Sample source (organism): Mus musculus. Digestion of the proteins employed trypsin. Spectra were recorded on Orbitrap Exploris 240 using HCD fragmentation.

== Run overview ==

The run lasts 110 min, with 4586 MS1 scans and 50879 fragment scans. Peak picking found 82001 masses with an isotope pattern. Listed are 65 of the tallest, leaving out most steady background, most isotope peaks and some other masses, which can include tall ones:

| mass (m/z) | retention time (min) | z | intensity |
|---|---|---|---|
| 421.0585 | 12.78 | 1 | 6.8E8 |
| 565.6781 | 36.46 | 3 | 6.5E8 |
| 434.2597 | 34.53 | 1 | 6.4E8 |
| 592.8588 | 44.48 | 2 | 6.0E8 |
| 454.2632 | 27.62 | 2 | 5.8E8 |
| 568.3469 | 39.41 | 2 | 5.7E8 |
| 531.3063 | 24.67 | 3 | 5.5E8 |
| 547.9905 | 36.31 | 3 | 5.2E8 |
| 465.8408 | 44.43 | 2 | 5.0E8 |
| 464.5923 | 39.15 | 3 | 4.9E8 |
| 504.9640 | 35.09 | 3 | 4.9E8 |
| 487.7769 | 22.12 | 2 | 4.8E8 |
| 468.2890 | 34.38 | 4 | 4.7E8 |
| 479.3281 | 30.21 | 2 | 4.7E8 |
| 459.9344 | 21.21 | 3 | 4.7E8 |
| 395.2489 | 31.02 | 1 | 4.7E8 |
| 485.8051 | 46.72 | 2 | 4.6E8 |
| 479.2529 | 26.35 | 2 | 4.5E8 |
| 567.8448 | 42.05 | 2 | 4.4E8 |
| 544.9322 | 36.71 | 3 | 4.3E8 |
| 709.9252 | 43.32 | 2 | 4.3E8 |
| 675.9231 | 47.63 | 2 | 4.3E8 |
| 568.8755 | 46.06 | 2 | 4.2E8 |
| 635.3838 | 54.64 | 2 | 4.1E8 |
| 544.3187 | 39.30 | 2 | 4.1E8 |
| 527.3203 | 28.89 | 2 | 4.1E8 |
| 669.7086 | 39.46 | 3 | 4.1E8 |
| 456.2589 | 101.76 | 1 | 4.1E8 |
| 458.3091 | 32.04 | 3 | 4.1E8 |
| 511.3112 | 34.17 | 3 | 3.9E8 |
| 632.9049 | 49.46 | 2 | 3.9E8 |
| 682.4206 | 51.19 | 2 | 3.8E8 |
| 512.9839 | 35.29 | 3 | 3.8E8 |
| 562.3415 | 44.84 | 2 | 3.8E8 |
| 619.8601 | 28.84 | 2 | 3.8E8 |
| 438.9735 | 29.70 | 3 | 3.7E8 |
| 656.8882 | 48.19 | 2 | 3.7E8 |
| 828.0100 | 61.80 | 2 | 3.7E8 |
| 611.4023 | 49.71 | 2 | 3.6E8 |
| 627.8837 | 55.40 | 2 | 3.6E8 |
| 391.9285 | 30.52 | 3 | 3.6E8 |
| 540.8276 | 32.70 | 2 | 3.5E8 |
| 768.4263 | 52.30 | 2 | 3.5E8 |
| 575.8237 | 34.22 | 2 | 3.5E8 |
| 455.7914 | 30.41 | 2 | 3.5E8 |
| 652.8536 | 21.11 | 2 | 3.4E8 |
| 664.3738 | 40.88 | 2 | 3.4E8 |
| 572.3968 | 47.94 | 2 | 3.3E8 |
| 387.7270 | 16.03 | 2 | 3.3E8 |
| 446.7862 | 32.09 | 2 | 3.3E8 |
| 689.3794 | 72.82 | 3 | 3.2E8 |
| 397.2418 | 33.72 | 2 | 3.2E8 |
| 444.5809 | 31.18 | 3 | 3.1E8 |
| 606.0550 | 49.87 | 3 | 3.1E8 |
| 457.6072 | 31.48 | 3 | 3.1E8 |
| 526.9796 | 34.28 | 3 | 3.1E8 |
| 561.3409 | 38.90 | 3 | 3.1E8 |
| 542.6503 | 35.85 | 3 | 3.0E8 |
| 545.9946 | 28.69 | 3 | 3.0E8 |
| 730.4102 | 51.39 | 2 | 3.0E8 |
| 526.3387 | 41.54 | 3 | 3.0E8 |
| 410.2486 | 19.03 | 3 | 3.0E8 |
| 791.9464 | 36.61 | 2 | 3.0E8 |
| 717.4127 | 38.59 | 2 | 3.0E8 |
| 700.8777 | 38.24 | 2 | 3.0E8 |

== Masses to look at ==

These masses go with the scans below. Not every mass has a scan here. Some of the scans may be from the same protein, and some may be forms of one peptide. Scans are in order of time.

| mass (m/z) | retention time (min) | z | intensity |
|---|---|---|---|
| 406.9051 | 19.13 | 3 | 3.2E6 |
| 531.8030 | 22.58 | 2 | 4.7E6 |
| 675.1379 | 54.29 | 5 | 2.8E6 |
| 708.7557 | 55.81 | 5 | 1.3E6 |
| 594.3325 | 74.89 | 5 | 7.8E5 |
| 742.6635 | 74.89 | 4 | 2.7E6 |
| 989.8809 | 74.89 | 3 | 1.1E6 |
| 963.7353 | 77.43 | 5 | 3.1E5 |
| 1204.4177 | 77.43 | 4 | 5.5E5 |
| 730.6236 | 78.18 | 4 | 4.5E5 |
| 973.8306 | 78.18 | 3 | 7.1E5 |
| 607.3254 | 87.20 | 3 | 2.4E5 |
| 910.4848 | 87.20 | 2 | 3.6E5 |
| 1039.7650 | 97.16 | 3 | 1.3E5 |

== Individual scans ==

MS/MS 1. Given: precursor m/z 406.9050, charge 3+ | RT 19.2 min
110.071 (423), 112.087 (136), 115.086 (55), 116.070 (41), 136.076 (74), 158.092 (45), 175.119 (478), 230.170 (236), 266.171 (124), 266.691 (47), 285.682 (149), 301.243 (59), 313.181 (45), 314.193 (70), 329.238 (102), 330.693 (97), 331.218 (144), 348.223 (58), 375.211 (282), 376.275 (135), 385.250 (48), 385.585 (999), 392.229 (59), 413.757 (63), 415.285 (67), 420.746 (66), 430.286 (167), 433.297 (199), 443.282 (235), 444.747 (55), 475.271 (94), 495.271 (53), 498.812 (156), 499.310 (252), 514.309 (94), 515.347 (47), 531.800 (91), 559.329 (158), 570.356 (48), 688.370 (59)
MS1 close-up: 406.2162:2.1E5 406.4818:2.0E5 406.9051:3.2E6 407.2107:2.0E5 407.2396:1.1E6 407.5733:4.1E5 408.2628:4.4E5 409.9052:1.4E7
Plausible peptides:
1. (+229.16)-TVEETVRR | secure
What each peak is: 175.12 -> y1, 266.17 -> y4^2, 330.69 -> y5^2, 444.75 -> y7^2, 331.22 -> b1, 430.29 -> b2, 559.33 -> b3, 688.37 -> b4, 158.09 -> y1-17, 314.19 -> y2-17, 514.31 -> y4-17, 112.09 -> immonium R-17, 230.17 -> cleaved tag

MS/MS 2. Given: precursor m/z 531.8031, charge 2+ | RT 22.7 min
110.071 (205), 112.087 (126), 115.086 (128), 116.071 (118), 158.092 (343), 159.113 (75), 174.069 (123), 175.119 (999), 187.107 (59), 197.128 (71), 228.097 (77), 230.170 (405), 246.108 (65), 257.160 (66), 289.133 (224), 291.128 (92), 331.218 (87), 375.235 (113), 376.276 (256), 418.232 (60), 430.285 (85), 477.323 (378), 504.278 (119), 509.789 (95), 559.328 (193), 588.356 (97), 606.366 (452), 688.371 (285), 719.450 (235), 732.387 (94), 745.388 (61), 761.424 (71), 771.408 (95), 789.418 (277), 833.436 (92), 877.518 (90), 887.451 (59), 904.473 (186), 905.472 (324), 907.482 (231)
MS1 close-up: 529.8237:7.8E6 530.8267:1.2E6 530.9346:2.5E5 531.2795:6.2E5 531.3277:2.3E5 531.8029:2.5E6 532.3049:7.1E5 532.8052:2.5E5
Against scan 1, the neutral mass is about 156.10 Da lighter. Recurring here: scan 1's b1, b2, b3, b4 and y1.
Plausible peptides:
1. (+229.16)-TVEETVR | secure
What each peak is: 175.12 -> y1, 375.24 -> y3, 504.28 -> y4, 732.39 -> y6, 331.22 -> b1, 430.29 -> b2, 559.33 -> b3, 688.37 -> b4, 789.42 -> b5, 158.09 -> y1-17, 257.16 -> y2-17, 771.41 -> b5-18, 761.42 -> a5, 112.09 -> immonium R-17, 230.17 -> cleaved tag

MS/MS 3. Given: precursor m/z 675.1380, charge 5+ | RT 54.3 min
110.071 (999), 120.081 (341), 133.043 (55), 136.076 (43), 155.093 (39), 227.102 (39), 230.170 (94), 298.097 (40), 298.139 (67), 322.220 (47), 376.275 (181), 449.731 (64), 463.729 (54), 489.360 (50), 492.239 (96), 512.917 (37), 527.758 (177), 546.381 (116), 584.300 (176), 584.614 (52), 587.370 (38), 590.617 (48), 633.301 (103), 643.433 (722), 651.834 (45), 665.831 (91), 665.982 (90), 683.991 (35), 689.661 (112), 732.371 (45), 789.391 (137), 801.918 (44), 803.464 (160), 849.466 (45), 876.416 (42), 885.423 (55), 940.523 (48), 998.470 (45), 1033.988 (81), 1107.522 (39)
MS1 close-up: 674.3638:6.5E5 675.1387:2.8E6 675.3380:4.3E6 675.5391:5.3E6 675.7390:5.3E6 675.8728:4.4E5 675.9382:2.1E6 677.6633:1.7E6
Plausible peptides:
1. (+229.16)-WGC(+57.02)VGHGALYHSQSPEAFFAHC(+57.02)PGIK(+229.16) | secure
What each peak is: 376.28 -> y1, 489.36 -> y2, 546.38 -> y3, 643.43 -> y4, 322.22 -> y4^2, 803.46 -> y5, 940.52 -> y6, 801.92 -> y12^2, 633.30 -> b3, 732.37 -> b4, 789.39 -> b5, 463.73 -> b6^2, 492.24 -> b7^2, 527.76 -> b8^2, 584.30 -> b9^2, 665.83 -> b10^2, 885.42 -> b14^2, 590.62 -> b14^3, 998.47 -> b16^2, 665.98 -> b16^3, 1033.99 -> b17^2, 689.66 -> b17^3, 1107.52 -> b18^2, 876.42 -> b14-18^2, 227.10 -> internal PE, 298.10 -> internal HC(+57.02), 298.14 -> internal PEA, 110.07 -> immonium H, 120.08 -> immonium F, 133.04 -> immonium C(cam), 136.08 -> immonium Y, 230.17 -> cleaved tag

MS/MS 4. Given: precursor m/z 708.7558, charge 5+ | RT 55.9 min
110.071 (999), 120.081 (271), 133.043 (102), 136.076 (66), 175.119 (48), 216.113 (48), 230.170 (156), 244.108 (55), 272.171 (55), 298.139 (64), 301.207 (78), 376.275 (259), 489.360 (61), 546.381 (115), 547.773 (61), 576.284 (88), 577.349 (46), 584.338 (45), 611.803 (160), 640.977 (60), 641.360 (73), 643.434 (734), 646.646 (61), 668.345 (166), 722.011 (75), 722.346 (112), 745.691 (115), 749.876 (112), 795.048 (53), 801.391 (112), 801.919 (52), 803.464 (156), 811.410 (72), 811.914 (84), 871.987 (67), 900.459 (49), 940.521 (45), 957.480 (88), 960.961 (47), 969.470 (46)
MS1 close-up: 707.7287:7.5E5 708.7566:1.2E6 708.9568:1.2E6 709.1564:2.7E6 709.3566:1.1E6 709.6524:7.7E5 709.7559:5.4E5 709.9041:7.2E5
Compared with scan 3, this peptide measures about 168.09 Da heavier. Shared peaks include scan 3's y1, y2, y3, y4, y5, y6 and y12^2. Moved by the same mass, divided by the ion's charge: scan 3's b3 to 801.39 (b5 here), b4 to 900.46 (b6 here), b5 to 957.48 (b7 here), b6^2 to 547.77 (b8^2 here), b7^2 to 576.28 (b9^2 here).
Plausible peptides:
1. (+229.16)-APWGC(+57.02)VGHGALYHSQSPEAFFAHC(+57.02)PGIK(+229.16) | secure
What each peak is: 376.28 -> y1, 489.36 -> y2, 546.38 -> y3, 643.43 -> y4, 803.46 -> y5, 940.52 -> y6, 801.92 -> y12^2, 301.21 -> b1, 584.34 -> b3, 641.36 -> b4, 801.39 -> b5, 900.46 -> b6, 957.48 -> b7, 547.77 -> b8^2, 576.28 -> b9^2, 611.80 -> b10^2, 668.35 -> b11^2, 749.88 -> b12^2, 969.47 -> b16^2, 646.65 -> b16^3, 722.01 -> b18^3, 745.69 -> b19^3, 960.96 -> b16-17^2, 216.11 -> internal WG-28, 244.11 -> internal WG, 298.14 -> internal PEA, 110.07 -> immonium H, 120.08 -> immonium F, 133.04 -> immonium C(cam), 136.08 -> immonium Y, 230.17 -> cleaved tag, 722.35 -> b18^3+i

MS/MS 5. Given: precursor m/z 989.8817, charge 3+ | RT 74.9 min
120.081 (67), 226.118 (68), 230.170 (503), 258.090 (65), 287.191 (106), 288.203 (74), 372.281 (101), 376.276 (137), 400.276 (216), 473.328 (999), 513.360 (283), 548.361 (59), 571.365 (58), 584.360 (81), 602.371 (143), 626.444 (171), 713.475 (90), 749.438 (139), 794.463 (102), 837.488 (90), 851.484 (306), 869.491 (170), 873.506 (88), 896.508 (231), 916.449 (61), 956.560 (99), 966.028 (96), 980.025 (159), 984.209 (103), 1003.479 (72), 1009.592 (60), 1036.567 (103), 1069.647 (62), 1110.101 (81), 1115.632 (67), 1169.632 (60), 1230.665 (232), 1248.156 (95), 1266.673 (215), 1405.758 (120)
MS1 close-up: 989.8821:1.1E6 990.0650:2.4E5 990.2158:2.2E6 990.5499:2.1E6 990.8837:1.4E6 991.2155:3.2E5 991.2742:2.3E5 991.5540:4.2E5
Plausible peptides:
1. (+229.16)-GLLLSC(+57.02)IEDK(+229.16)NPC(+57.02)IFFEPK(+229.16) | secure
What each peak is: 376.28 -> y1, 473.33 -> y2, 602.37 -> y3, 749.44 -> y4, 896.51 -> y5, 1009.59 -> y6, 1169.63 -> y7, 1266.67 -> y8, 869.49 -> y10^2, 287.19 -> b1, 400.28 -> b2, 513.36 -> b3, 626.44 -> b4, 713.48 -> b5, 873.51 -> b6, 1115.63 -> b8, 1230.67 -> b9, 794.46 -> b10^2, 851.48 -> b11^2, 980.03 -> b13^2, 1036.57 -> b14^2, 1110.10 -> b15^2, 1248.16 -> b17^2, 584.36 -> y3-18, 372.28 -> a2, 984.21 -> p-17^3, 258.09 -> internal PC(+57.02), 120.08 -> immonium F, 230.17 -> cleaved tag
Likely interfering peptide: (+229.16)-EVILSGGAINSPQLLMLSGVGNADDLR (3+, m/z 990.20): 288.20 -> y2, 571.37 -> b3, 916.45 -> y9, 956.56 -> b8, 1003.48 -> y10, 1069.65 -> b9

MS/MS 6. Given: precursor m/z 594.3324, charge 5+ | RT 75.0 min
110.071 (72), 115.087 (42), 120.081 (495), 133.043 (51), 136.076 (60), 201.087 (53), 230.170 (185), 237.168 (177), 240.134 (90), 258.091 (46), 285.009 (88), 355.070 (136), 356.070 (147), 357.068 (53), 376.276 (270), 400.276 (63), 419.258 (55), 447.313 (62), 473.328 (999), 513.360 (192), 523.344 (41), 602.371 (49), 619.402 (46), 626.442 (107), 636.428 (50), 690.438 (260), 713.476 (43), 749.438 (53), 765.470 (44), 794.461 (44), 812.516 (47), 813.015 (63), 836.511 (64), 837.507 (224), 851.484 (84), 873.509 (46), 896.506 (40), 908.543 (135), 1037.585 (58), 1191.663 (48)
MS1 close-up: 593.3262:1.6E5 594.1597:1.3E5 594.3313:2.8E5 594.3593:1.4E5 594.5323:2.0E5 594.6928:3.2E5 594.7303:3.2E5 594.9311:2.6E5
Same neutral mass as scan 5, in a different charge state and at about the same time. The peaks in common include that scan's b6, b10^2, b11^2, y1, y2, y3, y4 and y5.
Plausible peptides:
1. (+229.16)-GLLLSC(+57.02)IEDK(+229.16)NPC(+57.02)IFFEPK(+229.16) | secure
What each peak is: 376.28 -> y1, 473.33 -> y2, 237.17 -> y2^2, 602.37 -> y3, 749.44 -> y4, 896.51 -> y5, 400.28 -> b2, 513.36 -> b3, 626.44 -> b4, 713.48 -> b5, 873.51 -> b6, 794.46 -> b10^2, 851.48 -> b11^2, 258.09 -> internal PC(+57.02), 120.08 -> immonium F, 133.04 -> immonium C(cam), 230.17 -> cleaved tag
Likely interfering peptide: (+229.16)-LLYAFAEATVPK(+229.16) (3+, m/z 594.36): 619.40 -> b3, 690.44 -> b4, 837.51 -> b5, 908.54 -> b6, 1037.59 -> b7

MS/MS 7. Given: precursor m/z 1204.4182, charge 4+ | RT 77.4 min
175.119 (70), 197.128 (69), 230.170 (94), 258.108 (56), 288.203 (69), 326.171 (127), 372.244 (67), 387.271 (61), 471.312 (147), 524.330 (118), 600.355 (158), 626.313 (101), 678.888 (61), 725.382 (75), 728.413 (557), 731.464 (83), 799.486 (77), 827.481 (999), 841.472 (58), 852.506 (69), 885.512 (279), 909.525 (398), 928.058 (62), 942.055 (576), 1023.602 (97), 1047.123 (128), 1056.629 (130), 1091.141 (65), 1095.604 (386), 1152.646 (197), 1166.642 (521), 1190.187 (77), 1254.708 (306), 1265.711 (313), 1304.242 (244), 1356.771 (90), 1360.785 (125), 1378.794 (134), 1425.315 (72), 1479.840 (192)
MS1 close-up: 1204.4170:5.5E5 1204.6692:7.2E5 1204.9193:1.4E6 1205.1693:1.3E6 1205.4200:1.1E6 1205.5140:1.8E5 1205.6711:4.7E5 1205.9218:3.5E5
Plausible peptides:
1. (+229.16)-AAVEQVPVEPYK(+229.16)IPLSQAEVIQEGSDVTLVAWGTQVHVIR | secure
What each peak is: 175.12 -> y1, 288.20 -> y2, 387.27 -> y3, 524.33 -> y4, 852.51 -> y7, 909.53 -> y8, 1095.60 -> y9, 1166.64 -> y10, 1265.71 -> y11, 1378.79 -> y12, 1479.84 -> y13, 372.24 -> b2, 471.31 -> b3, 600.36 -> b4, 728.41 -> b5, 827.48 -> b6, 1023.60 -> b8, 1152.65 -> b9, 885.51 -> b12^2, 942.06 -> b13^2, 1047.12 -> b15^2, 1190.19 -> b18^2, 1254.71 -> b19^2, 1304.24 -> b20^2, 1360.79 -> b21^2, 799.49 -> a6, 197.13 -> internal VP, 258.11 -> internal EQ, 326.17 -> internal PVE, 626.31 -> internal PLSQAE, 731.46 -> internal PYK(+229.16)I, 230.17 -> cleaved tag

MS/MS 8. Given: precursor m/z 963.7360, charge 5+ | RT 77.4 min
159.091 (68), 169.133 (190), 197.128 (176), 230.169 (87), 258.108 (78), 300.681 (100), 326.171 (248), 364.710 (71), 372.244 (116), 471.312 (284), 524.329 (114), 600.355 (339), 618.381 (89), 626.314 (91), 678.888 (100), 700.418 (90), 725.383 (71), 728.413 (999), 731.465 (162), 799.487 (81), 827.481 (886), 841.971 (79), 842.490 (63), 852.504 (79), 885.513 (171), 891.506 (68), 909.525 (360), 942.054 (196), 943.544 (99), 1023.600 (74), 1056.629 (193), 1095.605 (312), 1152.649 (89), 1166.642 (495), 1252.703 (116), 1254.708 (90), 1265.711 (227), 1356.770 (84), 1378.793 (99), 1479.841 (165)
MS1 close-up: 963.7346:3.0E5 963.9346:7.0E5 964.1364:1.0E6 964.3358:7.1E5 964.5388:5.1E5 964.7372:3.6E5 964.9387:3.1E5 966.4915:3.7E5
Same neutral mass as scan 7, in a different charge state and at about the same time. The peaks in common include that scan's y4, y7, y8, y9, y10, y11, y12 and y13.
Plausible peptides:
1. (+229.16)-AAVEQVPVEPYK(+229.16)IPLSQAEVIQEGSDVTLVAWGTQVHVIR | probable
What each peak is: 524.33 -> y4, 852.50 -> y7, 909.53 -> y8, 1095.61 -> y9, 1166.64 -> y10, 1265.71 -> y11, 1378.79 -> y12, 1479.84 -> y13, 372.24 -> b2, 471.31 -> b3, 600.36 -> b4, 728.41 -> b5, 827.48 -> b6, 1023.60 -> b8, 1152.65 -> b9, 885.51 -> b12^2, 942.05 -> b13^2, 1254.71 -> b19^2, 891.51 -> y8-18, 700.42 -> a5, 799.49 -> a6, 169.13 -> internal VP-28, 197.13 -> internal VP, 258.11 -> internal EQ, 326.17 -> internal PVE, 618.38 -> internal PYK(+229.16), 626.31 -> internal PLSQAE, 731.47 -> internal PYK(+229.16)I, 943.54 -> internal PVEPYK(+229.16), 159.09 -> immonium W, 230.17 -> cleaved tag

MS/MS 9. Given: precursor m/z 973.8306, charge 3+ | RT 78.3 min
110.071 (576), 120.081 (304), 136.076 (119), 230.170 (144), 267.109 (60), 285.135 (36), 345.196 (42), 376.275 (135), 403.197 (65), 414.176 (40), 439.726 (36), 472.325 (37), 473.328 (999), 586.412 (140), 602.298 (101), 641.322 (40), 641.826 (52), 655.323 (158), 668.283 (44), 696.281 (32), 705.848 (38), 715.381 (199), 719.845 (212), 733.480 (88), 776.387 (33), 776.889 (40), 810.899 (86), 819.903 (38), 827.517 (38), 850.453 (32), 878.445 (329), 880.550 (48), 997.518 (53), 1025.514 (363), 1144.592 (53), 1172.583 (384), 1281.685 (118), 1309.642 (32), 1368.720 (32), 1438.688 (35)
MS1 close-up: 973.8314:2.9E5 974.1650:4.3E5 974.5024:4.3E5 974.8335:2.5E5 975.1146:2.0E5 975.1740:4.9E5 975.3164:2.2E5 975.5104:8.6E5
Plausible peptides:
1. (+229.16)-DQELYFFHELSPGSC(+57.02)FFLPK(+229.16) | secure
What each peak is: 376.28 -> y1, 473.33 -> y2, 586.41 -> y3, 733.48 -> y4, 880.55 -> y5, 1281.69 -> y9, 1368.72 -> y10, 345.20 -> b1, 602.30 -> b3, 715.38 -> b4, 878.45 -> b5, 1025.51 -> b6, 1172.58 -> b7, 1309.64 -> b8, 655.32 -> b8^2, 1438.69 -> b9, 719.85 -> b9^2, 776.39 -> b10^2, 819.90 -> b11^2, 810.90 -> b11-18^2, 850.45 -> a5, 997.52 -> a6, 1144.59 -> a7, 267.11 -> internal HE, 285.14 -> internal FH, 414.18 -> internal FHE, 696.28 -> internal PGSC(+57.02)FF, 110.07 -> immonium H, 120.08 -> immonium F, 136.08 -> immonium Y, 230.17 -> cleaved tag, 776.89 -> b10^2+i

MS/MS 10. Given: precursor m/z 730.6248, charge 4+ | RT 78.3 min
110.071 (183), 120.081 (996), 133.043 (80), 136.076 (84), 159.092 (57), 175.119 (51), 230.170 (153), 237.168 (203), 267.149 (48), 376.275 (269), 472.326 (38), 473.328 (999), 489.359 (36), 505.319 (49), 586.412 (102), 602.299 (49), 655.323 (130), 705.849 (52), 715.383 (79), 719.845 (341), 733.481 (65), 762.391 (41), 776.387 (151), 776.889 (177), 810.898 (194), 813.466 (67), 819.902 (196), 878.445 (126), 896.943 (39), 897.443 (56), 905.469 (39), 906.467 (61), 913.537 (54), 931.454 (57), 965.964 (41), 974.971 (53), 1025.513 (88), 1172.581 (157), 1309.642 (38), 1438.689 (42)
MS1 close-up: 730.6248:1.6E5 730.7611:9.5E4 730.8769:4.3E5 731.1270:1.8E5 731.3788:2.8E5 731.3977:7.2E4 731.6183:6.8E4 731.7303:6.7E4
Same neutral mass as scan 9, at another charge and at about the same time. The peaks in common include scan 9's b9, b9^2, b10^2, b11^2, y1, y2, y3 and y4.
Plausible peptides:
1. (+229.16)-DQELYFFHELSPGSC(+57.02)FFLPK(+229.16) | secure
What each peak is: 376.28 -> y1, 473.33 -> y2, 237.17 -> y2^2, 586.41 -> y3, 733.48 -> y4, 602.30 -> b3, 715.38 -> b4, 878.45 -> b5, 1025.51 -> b6, 1172.58 -> b7, 1309.64 -> b8, 655.32 -> b8^2, 1438.69 -> b9, 719.85 -> b9^2, 776.39 -> b10^2, 819.90 -> b11^2, 896.94 -> b13^2, 810.90 -> b11-18^2, 931.45 -> b14-18^2, 110.07 -> immonium H, 120.08 -> immonium F, 133.04 -> immonium C(cam), 136.08 -> immonium Y, 230.17 -> cleaved tag, 776.89 -> b10^2+i, 897.44 -> b13^2+i

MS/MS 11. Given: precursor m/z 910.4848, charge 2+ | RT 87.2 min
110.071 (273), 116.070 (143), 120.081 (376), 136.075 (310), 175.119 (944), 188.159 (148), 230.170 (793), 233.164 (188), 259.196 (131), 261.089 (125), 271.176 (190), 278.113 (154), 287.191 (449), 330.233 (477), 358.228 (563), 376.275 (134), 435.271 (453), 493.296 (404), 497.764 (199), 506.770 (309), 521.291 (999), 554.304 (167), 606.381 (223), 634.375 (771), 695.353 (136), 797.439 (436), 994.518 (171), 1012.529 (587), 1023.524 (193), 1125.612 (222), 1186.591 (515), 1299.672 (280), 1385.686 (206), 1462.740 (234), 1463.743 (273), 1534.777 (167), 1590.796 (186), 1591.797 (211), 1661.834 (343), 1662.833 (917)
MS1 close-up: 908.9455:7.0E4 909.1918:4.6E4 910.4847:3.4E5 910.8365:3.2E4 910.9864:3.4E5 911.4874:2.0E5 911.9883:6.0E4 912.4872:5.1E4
Plausible peptides:
1. (+229.16)-GAYIYNTLMEFIR | secure
What each peak is: 175.12 -> y1, 435.27 -> y3, 695.35 -> y5, 1023.52 -> y8, 1186.59 -> y9, 1299.67 -> y10, 1462.74 -> y11, 287.19 -> b1, 358.23 -> b2, 521.29 -> b3, 634.38 -> b4, 797.44 -> b5, 1012.53 -> b7, 1125.61 -> b8, 1385.69 -> b10, 271.18 -> y2-17, 994.52 -> b7-18, 259.20 -> a1, 330.23 -> a2, 493.30 -> a3, 606.38 -> a4, 261.09 -> internal ME, 278.11 -> internal YN, 120.08 -> immonium F, 136.08 -> immonium Y, 230.17 -> cleaved tag, 1463.74 -> y11+i

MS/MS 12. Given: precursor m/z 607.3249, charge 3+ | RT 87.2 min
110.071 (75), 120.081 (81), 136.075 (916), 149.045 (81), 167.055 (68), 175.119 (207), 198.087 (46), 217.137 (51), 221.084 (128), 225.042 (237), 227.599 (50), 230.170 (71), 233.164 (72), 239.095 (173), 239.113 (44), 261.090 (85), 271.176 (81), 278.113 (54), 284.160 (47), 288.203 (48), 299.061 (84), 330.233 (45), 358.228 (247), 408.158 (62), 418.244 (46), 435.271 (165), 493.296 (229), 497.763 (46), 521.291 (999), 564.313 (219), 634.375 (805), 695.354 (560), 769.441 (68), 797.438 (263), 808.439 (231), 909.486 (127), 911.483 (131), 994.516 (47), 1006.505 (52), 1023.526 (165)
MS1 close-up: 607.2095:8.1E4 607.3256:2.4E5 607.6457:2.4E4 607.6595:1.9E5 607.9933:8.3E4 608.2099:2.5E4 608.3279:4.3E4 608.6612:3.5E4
The same neutral mass as scan 11, at another charge and at about the same time. The peaks in common include that scan's b2, b3, b4, b5, y1, y3, y5 and y8.
Plausible peptides:
1. (+229.16)-GAYIYNTLMEFIR | secure
What each peak is: 175.12 -> y1, 288.20 -> y2, 435.27 -> y3, 564.31 -> y4, 695.35 -> y5, 808.44 -> y6, 909.49 -> y7, 1023.53 -> y8, 358.23 -> b2, 521.29 -> b3, 634.38 -> b4, 797.44 -> b5, 911.48 -> b6, 271.18 -> y2-17, 418.24 -> y3-17, 1006.51 -> y8-17, 994.52 -> b7-18, 330.23 -> a2, 493.30 -> a3, 769.44 -> a5, 261.09 -> internal ME, 278.11 -> internal YN, 408.16 -> internal MEF, 120.08 -> immonium F, 136.08 -> immonium Y, 230.17 -> cleaved tag

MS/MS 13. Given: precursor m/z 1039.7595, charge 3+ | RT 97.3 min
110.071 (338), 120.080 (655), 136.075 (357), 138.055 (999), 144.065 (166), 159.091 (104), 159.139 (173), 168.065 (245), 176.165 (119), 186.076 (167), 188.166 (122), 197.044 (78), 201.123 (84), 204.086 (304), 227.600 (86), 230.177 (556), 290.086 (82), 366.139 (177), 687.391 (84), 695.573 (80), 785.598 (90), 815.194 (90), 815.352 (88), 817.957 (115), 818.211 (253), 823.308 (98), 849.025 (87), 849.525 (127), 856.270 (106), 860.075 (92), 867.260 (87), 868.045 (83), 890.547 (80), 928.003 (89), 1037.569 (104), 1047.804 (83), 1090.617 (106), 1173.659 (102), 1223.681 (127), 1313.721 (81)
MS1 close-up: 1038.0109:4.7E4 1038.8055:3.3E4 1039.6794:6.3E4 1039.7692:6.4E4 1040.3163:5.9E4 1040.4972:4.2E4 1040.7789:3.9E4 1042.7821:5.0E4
Plausible peptides: unidentified

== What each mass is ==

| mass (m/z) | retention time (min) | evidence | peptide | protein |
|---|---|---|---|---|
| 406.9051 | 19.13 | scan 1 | (+229.16)-TVEETVRR | Tars1 |
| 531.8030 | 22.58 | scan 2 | (+229.16)-TVEETVR | Tars1 |
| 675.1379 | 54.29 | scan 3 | (+229.16)-WGC(+57.02)VGHGALYHSQSPEAFFAHC(+57.02)PGIK(+229.16) | Bckdhb |
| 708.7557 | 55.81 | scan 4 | (+229.16)-APWGC(+57.02)VGHGALYHSQSPEAFFAHC(+57.02)PGIK(+229.16) | Bckdhb |
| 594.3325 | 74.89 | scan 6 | (+229.16)-GLLLSC(+57.02)IEDK(+229.16)NPC(+57.02)IFFEPK(+229.16) | Bckdhb |
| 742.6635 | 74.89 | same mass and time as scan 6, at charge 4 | (+229.16)-GLLLSC(+57.02)IEDK(+229.16)NPC(+57.02)IFFEPK(+229.16) | Bckdhb |
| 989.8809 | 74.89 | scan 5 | (+229.16)-GLLLSC(+57.02)IEDK(+229.16)NPC(+57.02)IFFEPK(+229.16) | Bckdhb |
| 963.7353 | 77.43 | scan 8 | (+229.16)-AAVEQVPVEPYK(+229.16)IPLSQAEVIQEGSDVTLVAWGTQVHVIR | Bckdhb |
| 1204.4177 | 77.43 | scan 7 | (+229.16)-AAVEQVPVEPYK(+229.16)IPLSQAEVIQEGSDVTLVAWGTQVHVIR | Bckdhb |
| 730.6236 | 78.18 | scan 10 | (+229.16)-DQELYFFHELSPGSC(+57.02)FFLPK(+229.16) | Tars1 |
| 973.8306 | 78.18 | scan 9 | (+229.16)-DQELYFFHELSPGSC(+57.02)FFLPK(+229.16) | Tars1 |
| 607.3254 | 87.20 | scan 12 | (+229.16)-GAYIYNTLMEFIR | Tars1 |
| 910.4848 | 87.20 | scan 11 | (+229.16)-GAYIYNTLMEFIR | Tars1 |
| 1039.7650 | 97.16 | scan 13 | unknown | - |

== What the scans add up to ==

- Scans 1, 2, 9, 10, 11 and 12: 4 peptides of Threonine--tRNA ligase 1, cytoplasmic (Tars1, Q9D0R2). These scans cover residues 328-360 and 699-706 of its 722 residues.
- Scans 3, 4, 5, 6, 7 and 8: 4 peptides of 2-oxoisovalerate dehydrogenase subunit beta, mitochondrial (Bckdhb, Q6P3A8). These scans cover residues 182-209, 221-239 and 244-283 of its 390 residues.